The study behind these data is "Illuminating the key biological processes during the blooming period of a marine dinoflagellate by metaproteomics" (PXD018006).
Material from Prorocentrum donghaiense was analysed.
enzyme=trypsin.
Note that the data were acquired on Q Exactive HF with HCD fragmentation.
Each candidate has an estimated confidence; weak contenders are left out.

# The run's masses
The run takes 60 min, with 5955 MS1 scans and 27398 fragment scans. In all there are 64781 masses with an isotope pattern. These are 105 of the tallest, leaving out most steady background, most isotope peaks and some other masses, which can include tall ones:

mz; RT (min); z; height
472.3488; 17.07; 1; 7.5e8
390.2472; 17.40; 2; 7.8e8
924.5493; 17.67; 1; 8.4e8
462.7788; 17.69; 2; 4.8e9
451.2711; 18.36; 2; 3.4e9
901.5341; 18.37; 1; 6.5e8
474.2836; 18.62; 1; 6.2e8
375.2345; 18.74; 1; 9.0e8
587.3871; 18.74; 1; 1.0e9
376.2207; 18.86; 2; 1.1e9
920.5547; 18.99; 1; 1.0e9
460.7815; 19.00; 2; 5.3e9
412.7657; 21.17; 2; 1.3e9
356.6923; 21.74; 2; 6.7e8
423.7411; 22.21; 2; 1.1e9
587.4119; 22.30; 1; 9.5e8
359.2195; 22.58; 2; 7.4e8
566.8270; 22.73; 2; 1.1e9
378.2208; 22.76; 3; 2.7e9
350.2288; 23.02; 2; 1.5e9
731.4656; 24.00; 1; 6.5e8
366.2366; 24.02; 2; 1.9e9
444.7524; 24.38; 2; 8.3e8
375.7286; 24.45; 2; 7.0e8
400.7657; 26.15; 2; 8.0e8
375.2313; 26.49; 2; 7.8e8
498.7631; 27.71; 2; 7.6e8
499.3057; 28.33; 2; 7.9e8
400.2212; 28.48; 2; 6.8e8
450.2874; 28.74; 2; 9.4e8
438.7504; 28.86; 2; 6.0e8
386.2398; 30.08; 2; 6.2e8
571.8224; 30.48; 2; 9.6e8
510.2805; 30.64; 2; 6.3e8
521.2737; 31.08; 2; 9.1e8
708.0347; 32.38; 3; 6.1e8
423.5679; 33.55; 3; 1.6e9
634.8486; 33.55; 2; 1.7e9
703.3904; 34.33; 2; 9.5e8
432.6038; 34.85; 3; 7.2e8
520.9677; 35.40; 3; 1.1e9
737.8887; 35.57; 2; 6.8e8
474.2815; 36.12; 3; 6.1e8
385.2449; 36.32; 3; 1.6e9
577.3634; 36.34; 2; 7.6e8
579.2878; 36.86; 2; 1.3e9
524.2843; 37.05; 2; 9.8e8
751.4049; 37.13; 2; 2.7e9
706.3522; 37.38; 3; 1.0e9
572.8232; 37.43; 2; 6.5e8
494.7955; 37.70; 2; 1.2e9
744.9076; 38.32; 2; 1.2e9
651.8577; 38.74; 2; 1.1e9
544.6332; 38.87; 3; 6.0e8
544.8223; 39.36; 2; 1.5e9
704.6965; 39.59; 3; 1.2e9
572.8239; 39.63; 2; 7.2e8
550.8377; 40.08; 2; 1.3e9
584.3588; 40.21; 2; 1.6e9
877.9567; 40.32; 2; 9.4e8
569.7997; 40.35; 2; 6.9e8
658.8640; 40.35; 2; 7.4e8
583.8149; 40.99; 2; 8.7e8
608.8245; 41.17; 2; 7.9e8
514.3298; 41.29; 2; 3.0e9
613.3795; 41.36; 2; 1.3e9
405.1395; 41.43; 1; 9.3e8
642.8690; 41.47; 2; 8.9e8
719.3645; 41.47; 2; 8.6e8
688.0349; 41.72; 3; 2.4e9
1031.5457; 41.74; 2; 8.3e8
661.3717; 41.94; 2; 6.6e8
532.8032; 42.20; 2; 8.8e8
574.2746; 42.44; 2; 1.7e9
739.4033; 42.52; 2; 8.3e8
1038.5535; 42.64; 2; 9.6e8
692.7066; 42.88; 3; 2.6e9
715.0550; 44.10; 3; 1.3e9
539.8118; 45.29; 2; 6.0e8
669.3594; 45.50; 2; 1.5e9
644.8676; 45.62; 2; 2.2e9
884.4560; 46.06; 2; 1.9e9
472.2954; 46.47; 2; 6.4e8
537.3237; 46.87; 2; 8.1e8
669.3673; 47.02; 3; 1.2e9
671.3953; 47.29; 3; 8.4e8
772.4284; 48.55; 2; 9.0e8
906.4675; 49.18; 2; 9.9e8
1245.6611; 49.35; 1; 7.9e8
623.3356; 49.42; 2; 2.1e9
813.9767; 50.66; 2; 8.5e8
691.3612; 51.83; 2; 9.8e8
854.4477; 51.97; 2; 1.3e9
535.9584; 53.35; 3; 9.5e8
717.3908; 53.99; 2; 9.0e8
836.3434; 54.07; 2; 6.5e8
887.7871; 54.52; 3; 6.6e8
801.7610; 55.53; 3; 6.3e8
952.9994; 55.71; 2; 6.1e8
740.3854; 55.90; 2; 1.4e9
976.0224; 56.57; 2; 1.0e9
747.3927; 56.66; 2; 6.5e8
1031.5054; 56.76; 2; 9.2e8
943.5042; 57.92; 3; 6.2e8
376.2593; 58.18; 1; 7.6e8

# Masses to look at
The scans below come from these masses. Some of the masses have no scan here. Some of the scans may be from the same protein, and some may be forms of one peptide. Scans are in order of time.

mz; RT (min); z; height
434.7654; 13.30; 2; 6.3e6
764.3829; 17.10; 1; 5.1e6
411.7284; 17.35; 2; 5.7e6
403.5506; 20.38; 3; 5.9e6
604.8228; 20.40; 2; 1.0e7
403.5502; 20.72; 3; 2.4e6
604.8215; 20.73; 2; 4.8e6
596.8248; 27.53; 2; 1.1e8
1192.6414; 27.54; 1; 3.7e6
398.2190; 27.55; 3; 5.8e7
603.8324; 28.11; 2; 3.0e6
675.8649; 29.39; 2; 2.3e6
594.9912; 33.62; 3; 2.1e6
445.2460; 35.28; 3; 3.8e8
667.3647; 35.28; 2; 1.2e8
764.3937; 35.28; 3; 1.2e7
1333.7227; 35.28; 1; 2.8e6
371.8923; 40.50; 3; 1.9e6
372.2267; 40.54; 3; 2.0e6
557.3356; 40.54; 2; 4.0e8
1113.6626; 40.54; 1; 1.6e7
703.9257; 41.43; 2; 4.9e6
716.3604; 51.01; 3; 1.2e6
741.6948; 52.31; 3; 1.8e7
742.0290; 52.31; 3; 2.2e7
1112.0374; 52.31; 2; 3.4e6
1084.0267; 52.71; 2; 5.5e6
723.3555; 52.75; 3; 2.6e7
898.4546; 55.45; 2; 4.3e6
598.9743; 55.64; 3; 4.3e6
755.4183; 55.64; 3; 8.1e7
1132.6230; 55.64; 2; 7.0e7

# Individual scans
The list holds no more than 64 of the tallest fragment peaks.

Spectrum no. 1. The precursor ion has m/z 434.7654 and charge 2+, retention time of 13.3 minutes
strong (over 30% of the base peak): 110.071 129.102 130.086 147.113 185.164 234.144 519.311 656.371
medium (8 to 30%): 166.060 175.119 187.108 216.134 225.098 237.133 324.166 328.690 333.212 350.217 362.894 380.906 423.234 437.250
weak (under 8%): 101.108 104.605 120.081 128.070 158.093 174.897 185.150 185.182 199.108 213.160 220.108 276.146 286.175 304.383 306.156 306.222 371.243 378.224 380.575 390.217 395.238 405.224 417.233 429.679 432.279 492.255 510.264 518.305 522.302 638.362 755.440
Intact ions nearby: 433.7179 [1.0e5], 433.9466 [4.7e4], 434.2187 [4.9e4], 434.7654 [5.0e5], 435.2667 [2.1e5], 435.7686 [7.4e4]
Ions assigned: 101.108 -> imm K, 110.071 -> imm H, 129.102 -> y(1)-H2O, 130.086 -> y(1)-NH3, 147.113 -> y(1), 185.164 -> a(2), 187.108 -> internal SV, 213.160 -> b(2), 216.134 -> y(2)-H2O, 225.098 -> internal HS, 234.144 -> y(2), 237.133 -> internal VH, 286.175 -> internal SVV, 306.156 -> internal VHS-H2O, 324.166 -> internal VHS, 328.690 -> y(6)²⁺, 333.212 -> y(3), 350.217 -> b(3), 378.224 -> y(7)²⁺, 423.234 -> internal VHSV, 432.279 -> y(4), 437.250 -> b(4), 518.305 -> b(5)-H2O, 519.311 -> y(5), 638.362 -> y(6)-H2O, 656.371 -> y(6), 755.440 -> y(7)
Sequence: IVHSVVSK
P(correct): 99%

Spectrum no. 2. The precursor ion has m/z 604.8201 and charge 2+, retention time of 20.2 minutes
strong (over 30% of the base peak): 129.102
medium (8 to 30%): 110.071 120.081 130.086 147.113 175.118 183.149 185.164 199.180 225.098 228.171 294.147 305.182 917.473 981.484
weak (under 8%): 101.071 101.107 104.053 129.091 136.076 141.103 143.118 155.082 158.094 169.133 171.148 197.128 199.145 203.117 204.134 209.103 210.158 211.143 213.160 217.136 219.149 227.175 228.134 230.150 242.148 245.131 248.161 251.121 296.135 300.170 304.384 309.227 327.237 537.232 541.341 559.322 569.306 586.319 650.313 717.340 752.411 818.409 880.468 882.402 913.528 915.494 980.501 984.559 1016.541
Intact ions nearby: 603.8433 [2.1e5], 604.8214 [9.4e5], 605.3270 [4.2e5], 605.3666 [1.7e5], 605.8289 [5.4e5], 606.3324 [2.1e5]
Ions assigned: 101.071 -> imm Q, 101.107 -> a(1), 104.053 -> imm M, 129.102 -> y(1)-H2O, 130.086 -> y(1)-NH3, 147.113 -> y(1), 210.158 -> b(2)-H2O, 211.143 -> b(2)-NH3, 228.171 -> b(2), 230.150 -> y(2)-CH4SO, 294.147 -> y(2), 309.227 -> b(3)-H2O, 327.237 -> b(3), 537.232 -> y(4), 559.322 -> b(5), 586.319 -> y(5)-CH4SO, 650.313 -> y(5), 818.409 -> y(7)-CH4SO, 882.402 -> y(7), 915.494 -> b(8), 917.473 -> y(8)-CH4SO, 981.484 -> y(8), 1016.541 -> y(9)-CH4SO
Sequence: KVVTMLQDM[+15.9949]K
P(correct): 99%

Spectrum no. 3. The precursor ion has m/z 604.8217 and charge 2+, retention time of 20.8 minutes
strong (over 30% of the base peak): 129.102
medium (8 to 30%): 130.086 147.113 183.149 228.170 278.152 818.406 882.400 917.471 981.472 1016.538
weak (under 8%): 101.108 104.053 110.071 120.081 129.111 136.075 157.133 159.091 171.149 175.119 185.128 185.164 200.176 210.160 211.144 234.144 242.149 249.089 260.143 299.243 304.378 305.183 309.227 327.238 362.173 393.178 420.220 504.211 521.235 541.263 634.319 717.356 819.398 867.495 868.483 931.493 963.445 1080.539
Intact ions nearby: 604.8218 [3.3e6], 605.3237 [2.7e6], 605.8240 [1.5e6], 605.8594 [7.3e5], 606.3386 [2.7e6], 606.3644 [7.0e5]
The same precursor as scan 2. A modification may sit on another residue here, which would move the fragments between the two sites. Recurring here: that scan's b(2), b(3), y(1), y(7) and y(8).
Ions assigned: 101.108 -> a(1), 104.053 -> imm M, 129.102 -> y(1)-H2O, 130.086 -> y(1)-NH3, 147.113 -> y(1), 200.176 -> a(2), 210.160 -> b(2)-H2O, 211.144 -> b(2)-NH3, 228.170 -> b(2), 242.149 -> internal LQ, 249.089 -> internal TM[+15.9949], 260.143 -> y(2)-H2O, 278.152 -> y(2), 299.243 -> a(3), 309.227 -> b(3)-H2O, 327.238 -> b(3), 362.173 -> internal TM[+15.9949]L, 393.178 -> y(3), 504.211 -> y(4)-NH3, 521.235 -> y(4), 634.319 -> y(5), 717.356 -> y(6)-CH4SO, 818.406 -> y(7)-CH4SO, 867.495 -> b(8)-CH4SO, 882.400 -> y(7), 917.471 -> y(8)-CH4SO, 931.493 -> b(8), 981.472 -> y(8), 1016.538 -> y(9)-CH4SO, 1080.539 -> y(9)
Sequence: KVVTM[+15.9949]LQDMK
P(correct): 99%

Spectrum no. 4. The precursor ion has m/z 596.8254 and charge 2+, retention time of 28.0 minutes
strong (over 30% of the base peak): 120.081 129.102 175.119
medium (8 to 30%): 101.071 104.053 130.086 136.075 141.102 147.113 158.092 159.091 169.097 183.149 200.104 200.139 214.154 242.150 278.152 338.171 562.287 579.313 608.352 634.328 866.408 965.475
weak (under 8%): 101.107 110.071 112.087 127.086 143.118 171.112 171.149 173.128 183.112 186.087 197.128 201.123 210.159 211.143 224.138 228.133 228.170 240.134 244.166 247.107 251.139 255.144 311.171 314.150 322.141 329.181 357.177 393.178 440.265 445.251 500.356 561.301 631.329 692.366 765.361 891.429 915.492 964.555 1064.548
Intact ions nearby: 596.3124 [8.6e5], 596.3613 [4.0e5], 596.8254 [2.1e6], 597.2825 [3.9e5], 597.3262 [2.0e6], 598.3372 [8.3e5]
Compared with scan 2, the neutral mass is about 15.99 Da lighter. Shared peaks include scan 2's b(2), b(8) and y(1). Moved by the same mass: that scan's y(2) to 278.152, y(5) to 634.328, y(7) to 866.408, y(8) to 965.475.
Ions assigned: 101.071 -> imm Q, 101.107 -> a(1), 104.053 -> imm M, 129.102 -> y(1)-H2O, 130.086 -> y(1)-NH3, 147.113 -> y(1), 210.159 -> b(2)-H2O, 211.143 -> b(2)-NH3, 228.170 -> b(2), 278.152 -> y(2), 357.177 -> internal LQD, 393.178 -> y(3), 634.328 -> y(5), 765.361 -> y(6), 866.408 -> y(7), 915.492 -> b(8), 965.475 -> y(8), 1064.548 -> y(9)
Sequence: KVVTMLQDMK
P(correct): 99%

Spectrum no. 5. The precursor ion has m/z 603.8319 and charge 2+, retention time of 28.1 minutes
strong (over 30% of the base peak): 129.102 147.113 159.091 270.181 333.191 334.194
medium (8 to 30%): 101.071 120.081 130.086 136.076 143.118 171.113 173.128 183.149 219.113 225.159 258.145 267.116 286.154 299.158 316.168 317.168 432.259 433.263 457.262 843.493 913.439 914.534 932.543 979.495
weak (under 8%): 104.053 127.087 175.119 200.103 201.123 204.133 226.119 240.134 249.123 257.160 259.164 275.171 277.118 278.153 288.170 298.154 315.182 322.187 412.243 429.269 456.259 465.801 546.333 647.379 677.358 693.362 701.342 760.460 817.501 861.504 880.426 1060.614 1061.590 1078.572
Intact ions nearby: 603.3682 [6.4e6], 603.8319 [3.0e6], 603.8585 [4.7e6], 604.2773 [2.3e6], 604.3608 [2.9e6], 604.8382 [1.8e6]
Ions assigned: no assignments
Sequence: unassigned

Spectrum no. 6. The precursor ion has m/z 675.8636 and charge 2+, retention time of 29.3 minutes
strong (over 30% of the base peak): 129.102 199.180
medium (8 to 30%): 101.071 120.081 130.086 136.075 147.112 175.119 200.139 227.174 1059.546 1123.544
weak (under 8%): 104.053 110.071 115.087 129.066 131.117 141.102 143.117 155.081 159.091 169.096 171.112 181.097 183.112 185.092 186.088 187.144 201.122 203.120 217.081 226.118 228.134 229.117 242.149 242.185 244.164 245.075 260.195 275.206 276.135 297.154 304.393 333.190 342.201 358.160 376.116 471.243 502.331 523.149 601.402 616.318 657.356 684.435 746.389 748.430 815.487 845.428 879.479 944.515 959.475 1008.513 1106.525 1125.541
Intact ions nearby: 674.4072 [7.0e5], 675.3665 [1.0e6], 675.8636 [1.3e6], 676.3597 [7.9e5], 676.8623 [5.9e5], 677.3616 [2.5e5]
Ions assigned: 104.053 -> imm M, 129.102 -> y(1)-H2O, 130.086 -> y(1)-NH3, 147.112 -> y(1), 199.180 -> a(2), 200.139 -> internal NL-CO, 201.122 -> internal ID-CO, 217.081 -> internal DE-CO, 227.174 -> b(2), 228.134 -> internal NL, 229.117 -> internal ID, 242.185 -> internal LK, 245.075 -> internal DE, 275.206 -> y(2), 342.201 -> b(3), 358.160 -> internal IDE, 376.116 -> internal DEM, 471.243 -> b(4), 502.331 -> y(4), 523.149 -> internal DEMM[+15.9949], 601.402 -> y(5), 684.435 -> y(6)-CH4SO, 748.430 -> y(6), 879.479 -> y(7), 944.515 -> y(8)-CH4SO, 1008.513 -> y(8), 1059.546 -> y(9)-CH4SO, 1106.525 -> y(9)-NH3, 1123.544 -> y(9)
Sequence: LIDEMM[+15.9949]VNLKK at M+1
P(correct): 95%
Could also be: LIDEM[+15.9949]MVNLKK at M+1 (5%)

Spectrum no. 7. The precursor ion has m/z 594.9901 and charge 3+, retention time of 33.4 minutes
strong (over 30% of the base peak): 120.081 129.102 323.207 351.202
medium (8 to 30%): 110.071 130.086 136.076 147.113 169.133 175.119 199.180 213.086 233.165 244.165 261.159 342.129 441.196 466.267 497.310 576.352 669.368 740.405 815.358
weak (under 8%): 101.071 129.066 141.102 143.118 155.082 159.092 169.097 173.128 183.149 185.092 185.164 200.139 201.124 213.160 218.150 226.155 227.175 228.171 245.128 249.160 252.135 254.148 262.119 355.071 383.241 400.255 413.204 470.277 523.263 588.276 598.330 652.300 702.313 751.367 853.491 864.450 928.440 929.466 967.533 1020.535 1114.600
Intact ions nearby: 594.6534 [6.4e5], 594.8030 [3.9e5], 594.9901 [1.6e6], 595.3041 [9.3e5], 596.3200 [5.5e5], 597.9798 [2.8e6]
Ions assigned: 101.071 -> imm Q, 110.071 -> imm H, 120.081 -> imm F, 129.102 -> y(1)-H2O, 130.086 -> y(1)-NH3, 147.113 -> y(1), 228.171 -> b(2), 342.129 -> internal PDE, 383.241 -> y(3), 441.196 -> internal PDEV, 470.277 -> y(4), 598.330 -> y(5), 669.368 -> y(6), 702.313 -> internal PDEVFN, 740.405 -> y(7), 853.491 -> y(8), 929.466 -> b(8), 967.533 -> y(9), 1114.600 -> y(10)
Sequence: VKPDEVFNLAAQSHVK at M+1
P(correct): 99%

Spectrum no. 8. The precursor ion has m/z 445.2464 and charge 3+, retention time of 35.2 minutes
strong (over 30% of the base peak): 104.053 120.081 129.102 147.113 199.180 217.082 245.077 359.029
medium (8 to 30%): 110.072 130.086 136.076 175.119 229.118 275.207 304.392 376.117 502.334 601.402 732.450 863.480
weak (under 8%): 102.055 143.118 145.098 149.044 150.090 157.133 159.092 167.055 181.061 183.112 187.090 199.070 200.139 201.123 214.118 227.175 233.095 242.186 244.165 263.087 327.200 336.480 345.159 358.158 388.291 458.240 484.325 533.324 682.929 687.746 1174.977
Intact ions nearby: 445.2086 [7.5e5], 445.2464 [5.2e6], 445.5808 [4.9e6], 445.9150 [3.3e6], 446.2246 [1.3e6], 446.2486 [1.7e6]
Ions assigned: 102.055 -> imm E, 104.053 -> imm M, 129.102 -> y(1)-H2O, 130.086 -> y(1)-NH3, 147.113 -> y(1), 199.180 -> a(2), 201.123 -> internal ID-CO, 214.118 -> internal VN, 217.082 -> internal DE-CO, 227.175 -> b(2), 229.118 -> internal ID, 242.186 -> internal LK, 245.077 -> internal DE, 263.087 -> internal MM, 275.207 -> y(2), 327.200 -> internal VNL, 345.159 -> internal MVN, 358.158 -> internal IDE, 376.117 -> internal DEM, 388.291 -> y(3), 458.240 -> internal MVNL, 484.325 -> y(4)-H2O, 502.334 -> y(4), 601.402 -> y(5), 863.480 -> y(7)
Sequence: LIDEMMVNLKK
P(correct): 99%

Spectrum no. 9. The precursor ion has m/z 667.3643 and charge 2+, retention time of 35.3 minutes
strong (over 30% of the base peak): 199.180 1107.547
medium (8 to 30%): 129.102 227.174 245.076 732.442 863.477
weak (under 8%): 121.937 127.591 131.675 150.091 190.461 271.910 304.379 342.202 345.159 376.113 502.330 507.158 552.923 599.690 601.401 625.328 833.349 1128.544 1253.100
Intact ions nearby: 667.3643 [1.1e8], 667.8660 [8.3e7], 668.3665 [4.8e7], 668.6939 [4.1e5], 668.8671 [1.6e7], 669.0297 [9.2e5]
Same neutral mass as scan 8, in a different charge state and at about the same time. Shared peaks include that scan's b(2), y(4), y(5) and y(7).
Ions assigned: 129.102 -> y(1)-H2O, 199.180 -> a(2), 227.174 -> b(2), 245.076 -> internal DE, 342.202 -> b(3), 345.159 -> internal MVN, 376.113 -> internal DEM, 502.330 -> y(4), 507.158 -> internal DEMM, 601.401 -> y(5), 732.442 -> y(6), 863.477 -> y(7), 1107.547 -> y(9)
Sequence: LIDEMMVNLKK
P(correct): 99%

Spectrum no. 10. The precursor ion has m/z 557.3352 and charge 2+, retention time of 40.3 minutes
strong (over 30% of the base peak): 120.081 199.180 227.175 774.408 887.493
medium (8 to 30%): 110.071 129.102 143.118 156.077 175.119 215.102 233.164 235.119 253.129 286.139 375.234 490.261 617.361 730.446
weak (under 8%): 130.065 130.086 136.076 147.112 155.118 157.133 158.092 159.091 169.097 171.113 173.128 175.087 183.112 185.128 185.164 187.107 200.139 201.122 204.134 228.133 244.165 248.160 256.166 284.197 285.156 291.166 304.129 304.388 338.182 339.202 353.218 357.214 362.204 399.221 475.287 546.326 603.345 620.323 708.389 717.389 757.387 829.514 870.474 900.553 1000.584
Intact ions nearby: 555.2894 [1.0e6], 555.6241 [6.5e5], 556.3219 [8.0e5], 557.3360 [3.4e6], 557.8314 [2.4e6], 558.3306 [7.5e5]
Ions assigned: 143.118 -> internal LG-CO, 158.092 -> y(1)-NH3, 171.113 -> internal LG, 173.128 -> internal SL-CO, 175.119 -> y(1), 183.112 -> internal SL-H2O, 199.180 -> a(2), 200.139 -> internal NI-CO, 201.122 -> internal SL, 227.175 -> b(2), 228.133 -> internal NI, 284.197 -> internal ILG, 285.156 -> internal LGN, 375.234 -> y(3), 490.261 -> y(4), 603.345 -> y(5), 717.389 -> y(6), 757.387 -> y(7)-NH3, 774.408 -> y(7), 870.474 -> y(8)-NH3, 887.493 -> y(8), 1000.584 -> y(9)
Sequence: LILGNIDSLR
P(correct): 99%

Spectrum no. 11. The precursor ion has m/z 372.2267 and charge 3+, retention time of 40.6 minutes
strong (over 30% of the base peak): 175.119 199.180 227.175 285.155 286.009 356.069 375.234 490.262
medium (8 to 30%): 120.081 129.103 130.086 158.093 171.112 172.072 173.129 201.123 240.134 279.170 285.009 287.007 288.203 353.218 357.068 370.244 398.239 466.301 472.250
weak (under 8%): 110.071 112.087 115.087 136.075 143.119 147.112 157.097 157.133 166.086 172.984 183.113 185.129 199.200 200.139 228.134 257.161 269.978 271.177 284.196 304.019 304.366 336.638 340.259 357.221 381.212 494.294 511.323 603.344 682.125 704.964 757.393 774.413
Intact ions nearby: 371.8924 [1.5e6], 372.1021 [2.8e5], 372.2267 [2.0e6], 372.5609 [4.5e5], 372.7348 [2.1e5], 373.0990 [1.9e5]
Ions assigned: 112.087 -> imm R-NH3, 143.119 -> internal LG-CO, 158.093 -> y(1)-NH3, 171.112 -> internal LG, 172.072 -> internal GN, 173.129 -> internal SL-CO, 175.119 -> y(1), 183.113 -> internal SL-H2O, 199.180 -> a(2), 200.139 -> internal NI-CO, 201.123 -> internal SL, 227.175 -> b(2), 228.134 -> internal NI, 271.177 -> y(2)-NH3, 284.196 -> internal ILG, 285.155 -> internal LGN, 288.203 -> y(2), 340.259 -> b(3), 357.221 -> y(3)-H2O, 375.234 -> y(3), 398.239 -> internal ILGN, 472.250 -> y(4)-H2O, 490.262 -> y(4), 494.294 -> b(5)-NH3, 511.323 -> b(5), 603.344 -> y(5), 774.413 -> y(7)
Sequence: LILGNIDSLR at M+1
P(correct): 99%

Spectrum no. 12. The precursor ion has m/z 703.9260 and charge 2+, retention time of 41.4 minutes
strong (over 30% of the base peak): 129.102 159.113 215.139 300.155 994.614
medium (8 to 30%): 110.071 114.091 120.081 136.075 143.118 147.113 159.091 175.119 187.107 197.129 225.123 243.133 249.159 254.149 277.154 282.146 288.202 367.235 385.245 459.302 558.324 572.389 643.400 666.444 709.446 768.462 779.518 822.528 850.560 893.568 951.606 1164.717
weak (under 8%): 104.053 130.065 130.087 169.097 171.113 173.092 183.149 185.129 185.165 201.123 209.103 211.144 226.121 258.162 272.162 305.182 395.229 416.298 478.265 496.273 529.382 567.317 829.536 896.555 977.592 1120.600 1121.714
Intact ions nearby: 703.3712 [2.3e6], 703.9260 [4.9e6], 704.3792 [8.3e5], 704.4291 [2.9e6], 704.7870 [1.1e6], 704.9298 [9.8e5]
Ions assigned: 110.071 -> imm H, 175.119 -> y(1), 215.139 -> a(2), 225.123 -> b(2)-H2O, 243.133 -> b(2), 272.162 -> a(3), 282.146 -> b(3)-H2O, 288.202 -> y(2), 300.155 -> b(3), 385.245 -> internal LGIT, 395.229 -> b(4)-H2O, 459.302 -> y(3), 496.273 -> b(5)-H2O, 567.317 -> b(6)-H2O, 572.389 -> y(4), 709.446 -> y(5), 822.528 -> y(6), 893.568 -> y(7), 977.592 -> y(8)-NH3, 994.614 -> y(8), 1164.717 -> y(10)
Sequence: ELGITALHIK[+43.0058]LR
P(correct): 90%

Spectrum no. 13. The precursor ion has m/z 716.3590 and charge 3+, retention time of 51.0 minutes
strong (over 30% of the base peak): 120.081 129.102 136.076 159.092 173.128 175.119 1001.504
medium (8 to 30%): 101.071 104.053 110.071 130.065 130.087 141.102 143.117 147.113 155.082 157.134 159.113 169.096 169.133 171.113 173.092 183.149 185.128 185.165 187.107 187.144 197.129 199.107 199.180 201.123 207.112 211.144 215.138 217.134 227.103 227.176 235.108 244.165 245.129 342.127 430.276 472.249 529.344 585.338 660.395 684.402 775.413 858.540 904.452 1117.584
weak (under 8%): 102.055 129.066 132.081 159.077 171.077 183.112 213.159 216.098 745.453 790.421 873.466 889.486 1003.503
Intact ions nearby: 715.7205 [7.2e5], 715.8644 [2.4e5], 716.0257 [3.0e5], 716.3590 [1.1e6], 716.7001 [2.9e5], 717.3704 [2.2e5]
Ions assigned: 102.055 -> imm E, 104.053 -> imm M, 120.081 -> imm F, 136.076 -> imm Y, 175.119 -> y(1), 245.129 -> b(5)-H2O²⁺, 342.127 -> internal PED, 430.276 -> y(4), 529.344 -> y(5), 775.413 -> y(7), 904.452 -> y(8), 1001.504 -> y(9)
Sequence: TKGYGFVSFSAPEDMVAALR at M+1
P(correct): 90%

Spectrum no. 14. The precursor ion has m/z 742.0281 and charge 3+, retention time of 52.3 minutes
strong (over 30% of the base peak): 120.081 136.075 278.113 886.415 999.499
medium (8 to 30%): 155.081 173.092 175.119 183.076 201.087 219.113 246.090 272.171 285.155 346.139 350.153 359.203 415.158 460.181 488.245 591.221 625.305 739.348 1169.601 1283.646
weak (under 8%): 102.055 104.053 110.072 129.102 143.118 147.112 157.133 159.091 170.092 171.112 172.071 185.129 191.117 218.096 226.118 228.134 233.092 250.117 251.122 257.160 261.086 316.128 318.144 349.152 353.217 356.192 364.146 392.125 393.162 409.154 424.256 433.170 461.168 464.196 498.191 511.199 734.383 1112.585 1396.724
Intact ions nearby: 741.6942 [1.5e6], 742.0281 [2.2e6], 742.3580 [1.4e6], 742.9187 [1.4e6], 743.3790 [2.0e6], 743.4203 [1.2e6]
Ions assigned: 102.055 -> a(1), 104.053 -> imm M, 110.072 -> imm H, 120.081 -> imm F, 136.075 -> imm Y, 143.118 -> internal GI-CO, 157.133 -> internal AL-CO, 171.112 -> internal GI, 172.071 -> internal NG, 173.092 -> a(2), 175.119 -> y(1), 183.076 -> b(2)-H2O, 185.129 -> internal AL, 191.117 -> internal FA-CO, 201.087 -> b(2), 218.096 -> internal NM-CO, 219.113 -> internal FA, 228.134 -> internal LN, 246.090 -> internal NM, 250.117 -> internal YN-CO, 272.171 -> y(2), 278.113 -> internal YN, 285.155 -> internal LNG, 346.139 -> b(3)-H2O, 349.152 -> internal AYN, 350.153 -> internal MFA, 356.192 -> internal ALNG, 359.203 -> y(3), 364.146 -> b(3), 409.154 -> internal YNM, 460.181 -> b(4)-H2O, 461.168 -> b(4)-NH3, 464.196 -> internal NMFA, 488.245 -> y(4), 591.221 -> b(5)-H2O, 625.305 -> y(5), 734.383 -> y(13)²⁺, 739.348 -> y(6), 886.415 -> y(7), 999.499 -> y(8), 1112.585 -> y(9), 1169.601 -> y(10), 1283.646 -> y(11), 1396.724 -> y(12)
Sequence: EAYNMFALNGILFNHESPR at M+1
P(correct): 99%

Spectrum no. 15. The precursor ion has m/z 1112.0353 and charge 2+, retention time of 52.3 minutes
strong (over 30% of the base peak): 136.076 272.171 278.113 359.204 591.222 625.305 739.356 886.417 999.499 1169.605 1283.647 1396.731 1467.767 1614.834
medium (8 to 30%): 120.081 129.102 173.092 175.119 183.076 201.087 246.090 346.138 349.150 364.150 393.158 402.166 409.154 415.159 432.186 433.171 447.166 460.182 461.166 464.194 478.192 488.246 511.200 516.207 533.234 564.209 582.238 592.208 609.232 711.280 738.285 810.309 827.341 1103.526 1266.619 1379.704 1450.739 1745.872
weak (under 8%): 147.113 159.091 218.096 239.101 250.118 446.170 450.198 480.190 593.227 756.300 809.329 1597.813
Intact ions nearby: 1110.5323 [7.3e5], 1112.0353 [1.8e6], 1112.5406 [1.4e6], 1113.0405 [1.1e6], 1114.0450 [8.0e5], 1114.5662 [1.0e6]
Ions assigned: 120.081 -> imm F, 136.076 -> imm Y, 173.092 -> a(2), 175.119 -> y(1), 183.076 -> b(2)-H2O, 201.087 -> b(2), 218.096 -> internal NM-CO, 246.090 -> internal NM, 250.118 -> internal YN-CO, 272.171 -> y(2), 278.113 -> internal YN, 346.138 -> b(3)-H2O, 349.150 -> internal AYN, 359.204 -> y(3), 364.150 -> b(3), 393.158 -> internal NMF, 409.154 -> internal YNM, 450.198 -> a(4), 460.182 -> b(4)-H2O, 461.166 -> b(4)-NH3, 464.194 -> internal NMFA, 478.192 -> b(4), 480.190 -> internal AYNM, 488.246 -> y(4), 591.222 -> b(5)-H2O, 592.208 -> b(5)-NH3, 609.232 -> b(5), 625.305 -> y(5), 738.285 -> b(6)-H2O, 756.300 -> b(6), 809.329 -> b(7)-H2O, 810.309 -> b(7)-NH3, 827.341 -> b(7), 886.417 -> y(7), 999.499 -> y(8), 1103.526 -> parent-NH3²⁺, 1169.605 -> y(10), 1266.619 -> y(11)-NH3, 1283.647 -> y(11), 1379.704 -> y(12)-NH3, 1396.731 -> y(12), 1450.739 -> y(13)-NH3, 1467.767 -> y(13), 1597.813 -> y(14)-NH3, 1614.834 -> y(14), 1745.872 -> y(15)
Sequence: EAYNMFALNGILFNHESPR
P(correct): 99%

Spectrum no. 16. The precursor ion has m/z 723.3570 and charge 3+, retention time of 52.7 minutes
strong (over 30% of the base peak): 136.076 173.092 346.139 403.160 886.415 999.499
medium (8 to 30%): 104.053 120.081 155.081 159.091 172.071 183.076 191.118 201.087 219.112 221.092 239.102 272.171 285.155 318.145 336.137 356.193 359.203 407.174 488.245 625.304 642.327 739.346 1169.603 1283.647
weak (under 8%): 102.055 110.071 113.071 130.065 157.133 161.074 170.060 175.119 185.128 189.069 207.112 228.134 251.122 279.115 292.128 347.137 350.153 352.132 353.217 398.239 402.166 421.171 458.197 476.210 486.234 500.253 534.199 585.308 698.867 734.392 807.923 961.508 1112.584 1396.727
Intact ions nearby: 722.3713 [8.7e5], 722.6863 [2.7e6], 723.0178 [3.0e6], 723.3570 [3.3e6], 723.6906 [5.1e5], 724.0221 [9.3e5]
Ions assigned: 102.055 -> a(1), 104.053 -> imm M, 110.071 -> imm H, 120.081 -> imm F, 136.076 -> imm Y, 157.133 -> internal AL-CO, 161.074 -> internal GM-CO, 172.071 -> internal NG, 173.092 -> a(2), 175.119 -> y(1), 183.076 -> b(2)-H2O, 185.128 -> internal AL, 189.069 -> internal GM, 191.118 -> internal FA-CO, 201.087 -> b(2), 219.112 -> internal FA, 221.092 -> internal YG, 228.134 -> internal LN, 251.122 -> internal MF-CO, 272.171 -> y(2), 279.115 -> internal MF, 285.155 -> internal LNG, 292.128 -> internal AYG, 336.137 -> internal GMF, 346.139 -> b(3)-H2O, 350.153 -> internal MFA, 352.132 -> internal YGM, 356.193 -> internal ALNG, 359.203 -> y(3), 398.239 -> internal LNGI, 403.160 -> b(4)-H2O, 407.174 -> internal GMFA, 421.171 -> b(4), 488.245 -> y(4), 500.253 -> y(8)²⁺, 534.199 -> b(5)-H2O, 585.308 -> y(10)²⁺, 625.304 -> y(5), 642.327 -> y(11)²⁺, 698.867 -> y(12)²⁺, 734.392 -> y(13)²⁺, 739.346 -> y(6), 807.923 -> y(14)²⁺, 886.415 -> y(7), 999.499 -> y(8), 1112.584 -> y(9), 1169.603 -> y(10), 1283.647 -> y(11), 1396.727 -> y(12)
Sequence: EAYGMFALNGILFNHESPR at M+2
P(correct): 99%

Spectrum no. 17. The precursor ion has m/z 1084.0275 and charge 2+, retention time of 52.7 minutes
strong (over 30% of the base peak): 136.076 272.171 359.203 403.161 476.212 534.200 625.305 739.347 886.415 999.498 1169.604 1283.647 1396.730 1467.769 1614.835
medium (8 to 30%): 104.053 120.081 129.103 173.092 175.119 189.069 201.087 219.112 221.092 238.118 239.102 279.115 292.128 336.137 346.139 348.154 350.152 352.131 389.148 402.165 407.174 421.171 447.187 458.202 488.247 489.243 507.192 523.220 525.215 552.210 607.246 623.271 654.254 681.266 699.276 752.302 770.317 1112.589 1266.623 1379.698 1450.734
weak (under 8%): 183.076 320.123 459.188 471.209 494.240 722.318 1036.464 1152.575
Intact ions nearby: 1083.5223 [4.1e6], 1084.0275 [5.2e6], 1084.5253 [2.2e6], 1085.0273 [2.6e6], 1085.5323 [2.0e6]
Ions assigned: 104.053 -> imm M, 120.081 -> imm F, 136.076 -> imm Y, 173.092 -> a(2), 175.119 -> y(1), 183.076 -> b(2)-H2O, 189.069 -> internal GM, 201.087 -> b(2), 219.112 -> internal FA, 221.092 -> internal YG, 272.171 -> y(2), 279.115 -> internal MF, 292.128 -> internal AYG, 336.137 -> internal GMF, 346.139 -> b(3)-H2O, 350.152 -> internal MFA, 352.131 -> internal YGM, 359.203 -> y(3), 403.161 -> b(4)-H2O, 407.174 -> internal GMFA, 421.171 -> b(4), 488.247 -> y(4), 534.200 -> b(5)-H2O, 552.210 -> b(5), 625.305 -> y(5), 681.266 -> b(6)-H2O, 699.276 -> b(6), 722.318 -> y(6)-NH3, 739.347 -> y(6), 752.302 -> b(7)-H2O, 770.317 -> b(7), 886.415 -> y(7), 999.498 -> y(8), 1036.464 -> b(10)-H2O, 1112.589 -> y(9), 1152.575 -> y(10)-NH3, 1169.604 -> y(10), 1266.623 -> y(11)-NH3, 1283.647 -> y(11), 1379.698 -> y(12)-NH3, 1396.730 -> y(12), 1450.734 -> y(13)-NH3, 1467.769 -> y(13), 1614.835 -> y(14)
Sequence: EAYGMFALNGILFNHESPR at M+1
P(correct): 99%

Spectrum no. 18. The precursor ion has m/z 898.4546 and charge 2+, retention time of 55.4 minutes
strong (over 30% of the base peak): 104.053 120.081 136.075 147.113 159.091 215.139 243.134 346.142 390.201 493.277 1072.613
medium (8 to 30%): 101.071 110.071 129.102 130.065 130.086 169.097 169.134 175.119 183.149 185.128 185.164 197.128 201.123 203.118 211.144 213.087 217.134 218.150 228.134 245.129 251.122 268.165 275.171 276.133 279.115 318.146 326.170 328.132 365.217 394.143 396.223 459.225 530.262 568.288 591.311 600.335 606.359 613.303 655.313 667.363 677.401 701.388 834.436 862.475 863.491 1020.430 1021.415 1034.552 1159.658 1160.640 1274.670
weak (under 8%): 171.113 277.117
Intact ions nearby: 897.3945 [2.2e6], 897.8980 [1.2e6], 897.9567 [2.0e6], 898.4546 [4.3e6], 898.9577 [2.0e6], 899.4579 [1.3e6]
Ions assigned: 101.071 -> imm Q, 104.053 -> imm M, 120.081 -> imm F, 129.102 -> y(1)-H2O, 130.086 -> y(1)-NH3, 147.113 -> y(1), 171.113 -> internal IG, 183.149 -> internal PI-CO, 185.128 -> internal AI, 201.123 -> y(2)-NH3, 211.144 -> internal PI, 215.139 -> a(2), 218.150 -> y(2), 243.134 -> b(2), 251.122 -> internal FM-CO, 268.165 -> internal PIG, 276.133 -> internal GAF, 277.117 -> internal EF, 279.115 -> internal FM, 365.217 -> y(3), 390.201 -> b(3), 394.143 -> internal FMD, 396.223 -> internal PIGQ, 493.277 -> y(5), 606.359 -> y(6), 677.401 -> y(7), 862.475 -> y(9), 1072.613 -> y(11), 1274.670 -> y(13)
Sequence: LEFMDSPIGQAIGAFAK at M+1
P(correct): 99%

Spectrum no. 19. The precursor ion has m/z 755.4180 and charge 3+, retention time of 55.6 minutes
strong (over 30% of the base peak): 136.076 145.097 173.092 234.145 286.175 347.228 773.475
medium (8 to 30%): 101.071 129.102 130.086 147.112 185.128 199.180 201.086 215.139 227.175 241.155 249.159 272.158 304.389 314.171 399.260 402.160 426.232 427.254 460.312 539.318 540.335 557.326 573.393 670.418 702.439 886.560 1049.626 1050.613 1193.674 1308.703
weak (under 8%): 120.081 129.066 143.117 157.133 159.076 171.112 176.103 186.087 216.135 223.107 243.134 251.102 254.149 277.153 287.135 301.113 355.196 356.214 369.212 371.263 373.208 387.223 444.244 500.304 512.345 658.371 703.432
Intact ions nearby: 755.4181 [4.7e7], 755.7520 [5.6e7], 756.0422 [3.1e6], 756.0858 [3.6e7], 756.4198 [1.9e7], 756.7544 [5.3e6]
Ions assigned: 101.071 -> imm Q, 129.102 -> y(1)-H2O, 130.086 -> y(1)-NH3, 136.076 -> imm Y, 143.117 -> internal GI-CO, 145.097 -> a(2), 147.112 -> y(1), 157.133 -> internal AL-CO, 159.076 -> internal TG, 171.112 -> internal GI, 173.092 -> b(2), 185.128 -> internal AL, 186.087 -> internal GQ, 199.180 -> internal LI-CO, 201.086 -> internal AE, 215.139 -> internal IT, 216.135 -> y(2)-H2O, 223.107 -> internal SY-CO, 227.175 -> internal LI, 234.145 -> y(2), 243.134 -> internal EL, 249.159 -> internal YL-CO, 251.102 -> internal SY, 254.149 -> internal ITG-H2O, 272.158 -> internal ITG, 277.153 -> internal YL, 286.175 -> b(3), 287.135 -> internal TGQ, 301.113 -> internal GQD, 314.171 -> internal LAE, 347.228 -> y(3), 371.263 -> a(4), 373.208 -> internal TGIT, 399.260 -> b(4), 402.160 -> internal TGQD, 427.254 -> internal LAEL, 460.312 -> y(4), 500.304 -> b(5), 539.318 -> b(6)-H2O, 557.326 -> b(6), 573.393 -> y(5), 670.418 -> b(7), 702.439 -> y(6), 773.475 -> y(7), 886.560 -> y(8), 1049.626 -> y(9), 1193.674 -> y(11), 1308.703 -> y(12)
Sequence: TALITGITGQDGSYLAELLLSK
P(correct): 99%

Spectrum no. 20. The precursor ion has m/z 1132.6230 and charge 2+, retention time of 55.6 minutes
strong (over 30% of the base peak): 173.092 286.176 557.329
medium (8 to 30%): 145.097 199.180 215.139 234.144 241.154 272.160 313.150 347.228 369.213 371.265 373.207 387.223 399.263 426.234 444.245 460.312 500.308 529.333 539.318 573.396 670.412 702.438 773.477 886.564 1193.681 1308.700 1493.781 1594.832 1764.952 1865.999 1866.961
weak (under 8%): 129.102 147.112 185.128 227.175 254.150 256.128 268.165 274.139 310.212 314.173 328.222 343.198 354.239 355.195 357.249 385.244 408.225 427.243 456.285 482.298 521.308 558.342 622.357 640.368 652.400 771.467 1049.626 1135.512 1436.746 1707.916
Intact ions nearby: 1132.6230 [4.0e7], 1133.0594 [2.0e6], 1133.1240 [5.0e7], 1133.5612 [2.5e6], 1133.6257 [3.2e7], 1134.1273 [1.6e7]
The same neutral mass as scan 19, in a different charge state and at about the same time. The peaks in common include scan 19's y(4), y(5), y(6), y(7), y(8), y(9), y(11) and y(12).
Ions assigned: 129.102 -> y(1)-H2O, 145.097 -> a(2), 147.112 -> y(1), 173.092 -> b(2), 185.128 -> internal AL, 199.180 -> internal LI-CO, 215.139 -> internal IT, 227.175 -> internal LI, 234.144 -> y(2), 254.150 -> internal ITG-H2O, 268.165 -> b(3)-H2O, 272.160 -> internal ITG, 286.176 -> b(3), 310.212 -> internal LIT-H2O, 314.173 -> internal LAE, 328.222 -> internal LIT, 347.228 -> y(3), 371.265 -> a(4), 373.207 -> internal TGIT, 385.244 -> internal LITG, 399.263 -> b(4), 460.312 -> y(4), 482.298 -> b(5)-H2O, 500.308 -> b(5), 529.333 -> a(6), 539.318 -> b(6)-H2O, 557.329 -> b(6), 573.396 -> y(5), 652.400 -> b(7)-H2O, 670.412 -> b(7), 702.438 -> y(6), 771.467 -> b(8), 773.477 -> y(7), 886.564 -> y(8), 1049.626 -> y(9), 1193.681 -> y(11), 1308.700 -> y(12), 1493.781 -> y(14), 1594.832 -> y(15), 1707.916 -> y(16), 1764.952 -> y(17), 1865.999 -> y(18)
Sequence: TALITGITGQDGSYLAELLLSK
P(correct): 99%

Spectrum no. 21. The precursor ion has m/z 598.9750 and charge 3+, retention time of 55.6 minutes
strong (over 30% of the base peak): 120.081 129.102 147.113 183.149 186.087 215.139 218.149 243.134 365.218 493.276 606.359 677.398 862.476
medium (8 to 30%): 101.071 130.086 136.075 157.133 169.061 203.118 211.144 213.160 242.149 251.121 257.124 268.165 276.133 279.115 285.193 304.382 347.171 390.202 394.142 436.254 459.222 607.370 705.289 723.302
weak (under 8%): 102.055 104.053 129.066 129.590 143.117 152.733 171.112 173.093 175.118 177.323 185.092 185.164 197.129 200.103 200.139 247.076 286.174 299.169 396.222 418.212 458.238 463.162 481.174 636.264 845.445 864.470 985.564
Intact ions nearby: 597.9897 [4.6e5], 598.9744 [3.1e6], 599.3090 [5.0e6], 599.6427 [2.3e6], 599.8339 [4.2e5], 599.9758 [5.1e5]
Ions assigned: 101.071 -> imm Q, 102.055 -> imm E, 104.053 -> imm M, 120.081 -> imm F, 129.066 -> internal GA, 129.102 -> y(1)-H2O, 130.086 -> y(1)-NH3, 143.117 -> internal IG-CO, 147.113 -> y(1), 171.112 -> internal IG, 183.149 -> internal PI-CO, 185.092 -> internal SP, 186.087 -> internal GQ, 200.103 -> internal QA, 200.139 -> y(2)-H2O, 211.144 -> internal PI, 215.139 -> a(2), 218.149 -> y(2), 242.149 -> internal AIG, 243.134 -> b(2), 247.076 -> internal MD, 251.121 -> internal FM-CO, 257.124 -> internal GQA, 268.165 -> internal PIG, 276.133 -> internal GAF, 279.115 -> internal FM, 299.169 -> internal IGQ, 347.171 -> internal GAFA, 365.218 -> y(3), 390.202 -> b(3), 394.142 -> internal FMD, 396.222 -> internal PIGQ, 436.254 -> y(4), 481.174 -> internal FMDS, 493.276 -> y(5), 606.359 -> y(6), 636.264 -> b(5), 677.398 -> y(7), 705.289 -> b(6)-H2O, 723.302 -> b(6), 845.445 -> y(9)-NH3, 862.476 -> y(9)
Sequence: LEFMDSPIGQAIGAFAK
P(correct): 99%

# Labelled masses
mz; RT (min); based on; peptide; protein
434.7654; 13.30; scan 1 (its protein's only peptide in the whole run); IVHSVVSK; Eukaryotic translation initiation factor 3 subunit C (A0ABN9R6N6) (rests on one peptide)
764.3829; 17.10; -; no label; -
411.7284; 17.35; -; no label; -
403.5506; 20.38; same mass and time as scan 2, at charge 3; KVVTMLQDM[+15.9949]K; Uncharacterized protein (A0ABN9XSH0)
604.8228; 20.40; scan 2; KVVTMLQDM[+15.9949]K; Uncharacterized protein (A0ABN9XSH0)
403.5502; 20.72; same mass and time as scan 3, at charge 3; KVVTM[+15.9949]LQDMK; Uncharacterized protein (A0ABN9XSH0)
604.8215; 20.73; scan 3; KVVTM[+15.9949]LQDMK; Uncharacterized protein (A0ABN9XSH0)
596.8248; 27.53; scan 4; KVVTMLQDMK; Uncharacterized protein (A0ABN9XSH0)
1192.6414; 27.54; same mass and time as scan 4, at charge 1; KVVTMLQDMK; Uncharacterized protein (A0ABN9XSH0)
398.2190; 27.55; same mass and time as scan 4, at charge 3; KVVTMLQDMK; Uncharacterized protein (A0ABN9XSH0)
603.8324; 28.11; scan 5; no label; -
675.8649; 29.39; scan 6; LIDEMM[+15.9949]VNLKK at M+1 (site uncertain); Uncharacterized protein (A0ABN9XSH0)
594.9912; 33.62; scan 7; VKPDEVFNLAAQSHVK at M+1; a variant or close relative of GDP-mannose 4,6-dehydratase (A0ABN9V5D7)
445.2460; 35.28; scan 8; LIDEMMVNLKK; Uncharacterized protein (A0ABN9XSH0)
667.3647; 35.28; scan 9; LIDEMMVNLKK; Uncharacterized protein (A0ABN9XSH0)
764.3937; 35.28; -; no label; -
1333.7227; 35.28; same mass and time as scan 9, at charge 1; LIDEMMVNLKK; Uncharacterized protein (A0ABN9XSH0)
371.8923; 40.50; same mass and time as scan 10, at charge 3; LILGNIDSLR; GDP-mannose 4,6-dehydratase (A0ABN9V5D7)
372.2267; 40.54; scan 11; LILGNIDSLR at M+1; GDP-mannose 4,6-dehydratase (A0ABN9V5D7)
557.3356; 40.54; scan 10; LILGNIDSLR; GDP-mannose 4,6-dehydratase (A0ABN9V5D7)
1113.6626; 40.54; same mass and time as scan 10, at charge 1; LILGNIDSLR; GDP-mannose 4,6-dehydratase (A0ABN9V5D7)
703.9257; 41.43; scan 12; ELGITALHIK[+43.0058]LR; 40S ribosomal protein S14 (A0ABN9UY98)
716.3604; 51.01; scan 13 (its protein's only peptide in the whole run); TKGYGFVSFSAPEDMVAALR at M+1; RRM domain-containing protein (A0ABN9Q2D4) (rests on one peptide)
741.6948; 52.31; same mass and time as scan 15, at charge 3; EAYNMFALNGILFNHESPR; GDP-mannose 4,6-dehydratase (A0ABN9V5D7)
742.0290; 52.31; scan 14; EAYNMFALNGILFNHESPR at M+1; GDP-mannose 4,6-dehydratase (A0ABN9V5D7)
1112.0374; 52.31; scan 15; EAYNMFALNGILFNHESPR; GDP-mannose 4,6-dehydratase (A0ABN9V5D7)
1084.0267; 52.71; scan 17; EAYGMFALNGILFNHESPR at M+1; a variant or close relative of GDP-mannose 4,6-dehydratase (A0ABN9V5D7)
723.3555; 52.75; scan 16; EAYGMFALNGILFNHESPR at M+2; a variant or close relative of GDP-mannose 4,6-dehydratase (A0ABN9V5D7)
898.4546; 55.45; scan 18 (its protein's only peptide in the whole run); LEFMDSPIGQAIGAFAK at M+1; PS II complex 12 kDa extrinsic protein (A0ABN9TDX4) (rests on one peptide)
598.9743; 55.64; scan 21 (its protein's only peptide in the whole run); LEFMDSPIGQAIGAFAK; PS II complex 12 kDa extrinsic protein (A0ABN9TDX4) (rests on one peptide)
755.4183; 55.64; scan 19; TALITGITGQDGSYLAELLLSK; GDP-mannose 4,6-dehydratase (A0ABN9V5D7)
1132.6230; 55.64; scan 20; TALITGITGQDGSYLAELLLSK; GDP-mannose 4,6-dehydratase (A0ABN9V5D7)

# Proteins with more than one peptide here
- Scans 2, 3, 4, 6, 8 and 9: 2 peptides of Uncharacterized protein (PCOR1329_LOCUS78431, A0ABN9XSH0, Prorocentrum cordatum). These scans cover residues 35-44 and 198-208 of its 358 residues.
- Scans 7, 10, 11, 14, 15, 16, 17, 19 and 20: 5 peptides of GDP-mannose 4,6-dehydratase (PCOR1329_LOCUS54710, A0ABN9V5D7, Prorocentrum cordatum) or of its close relatives.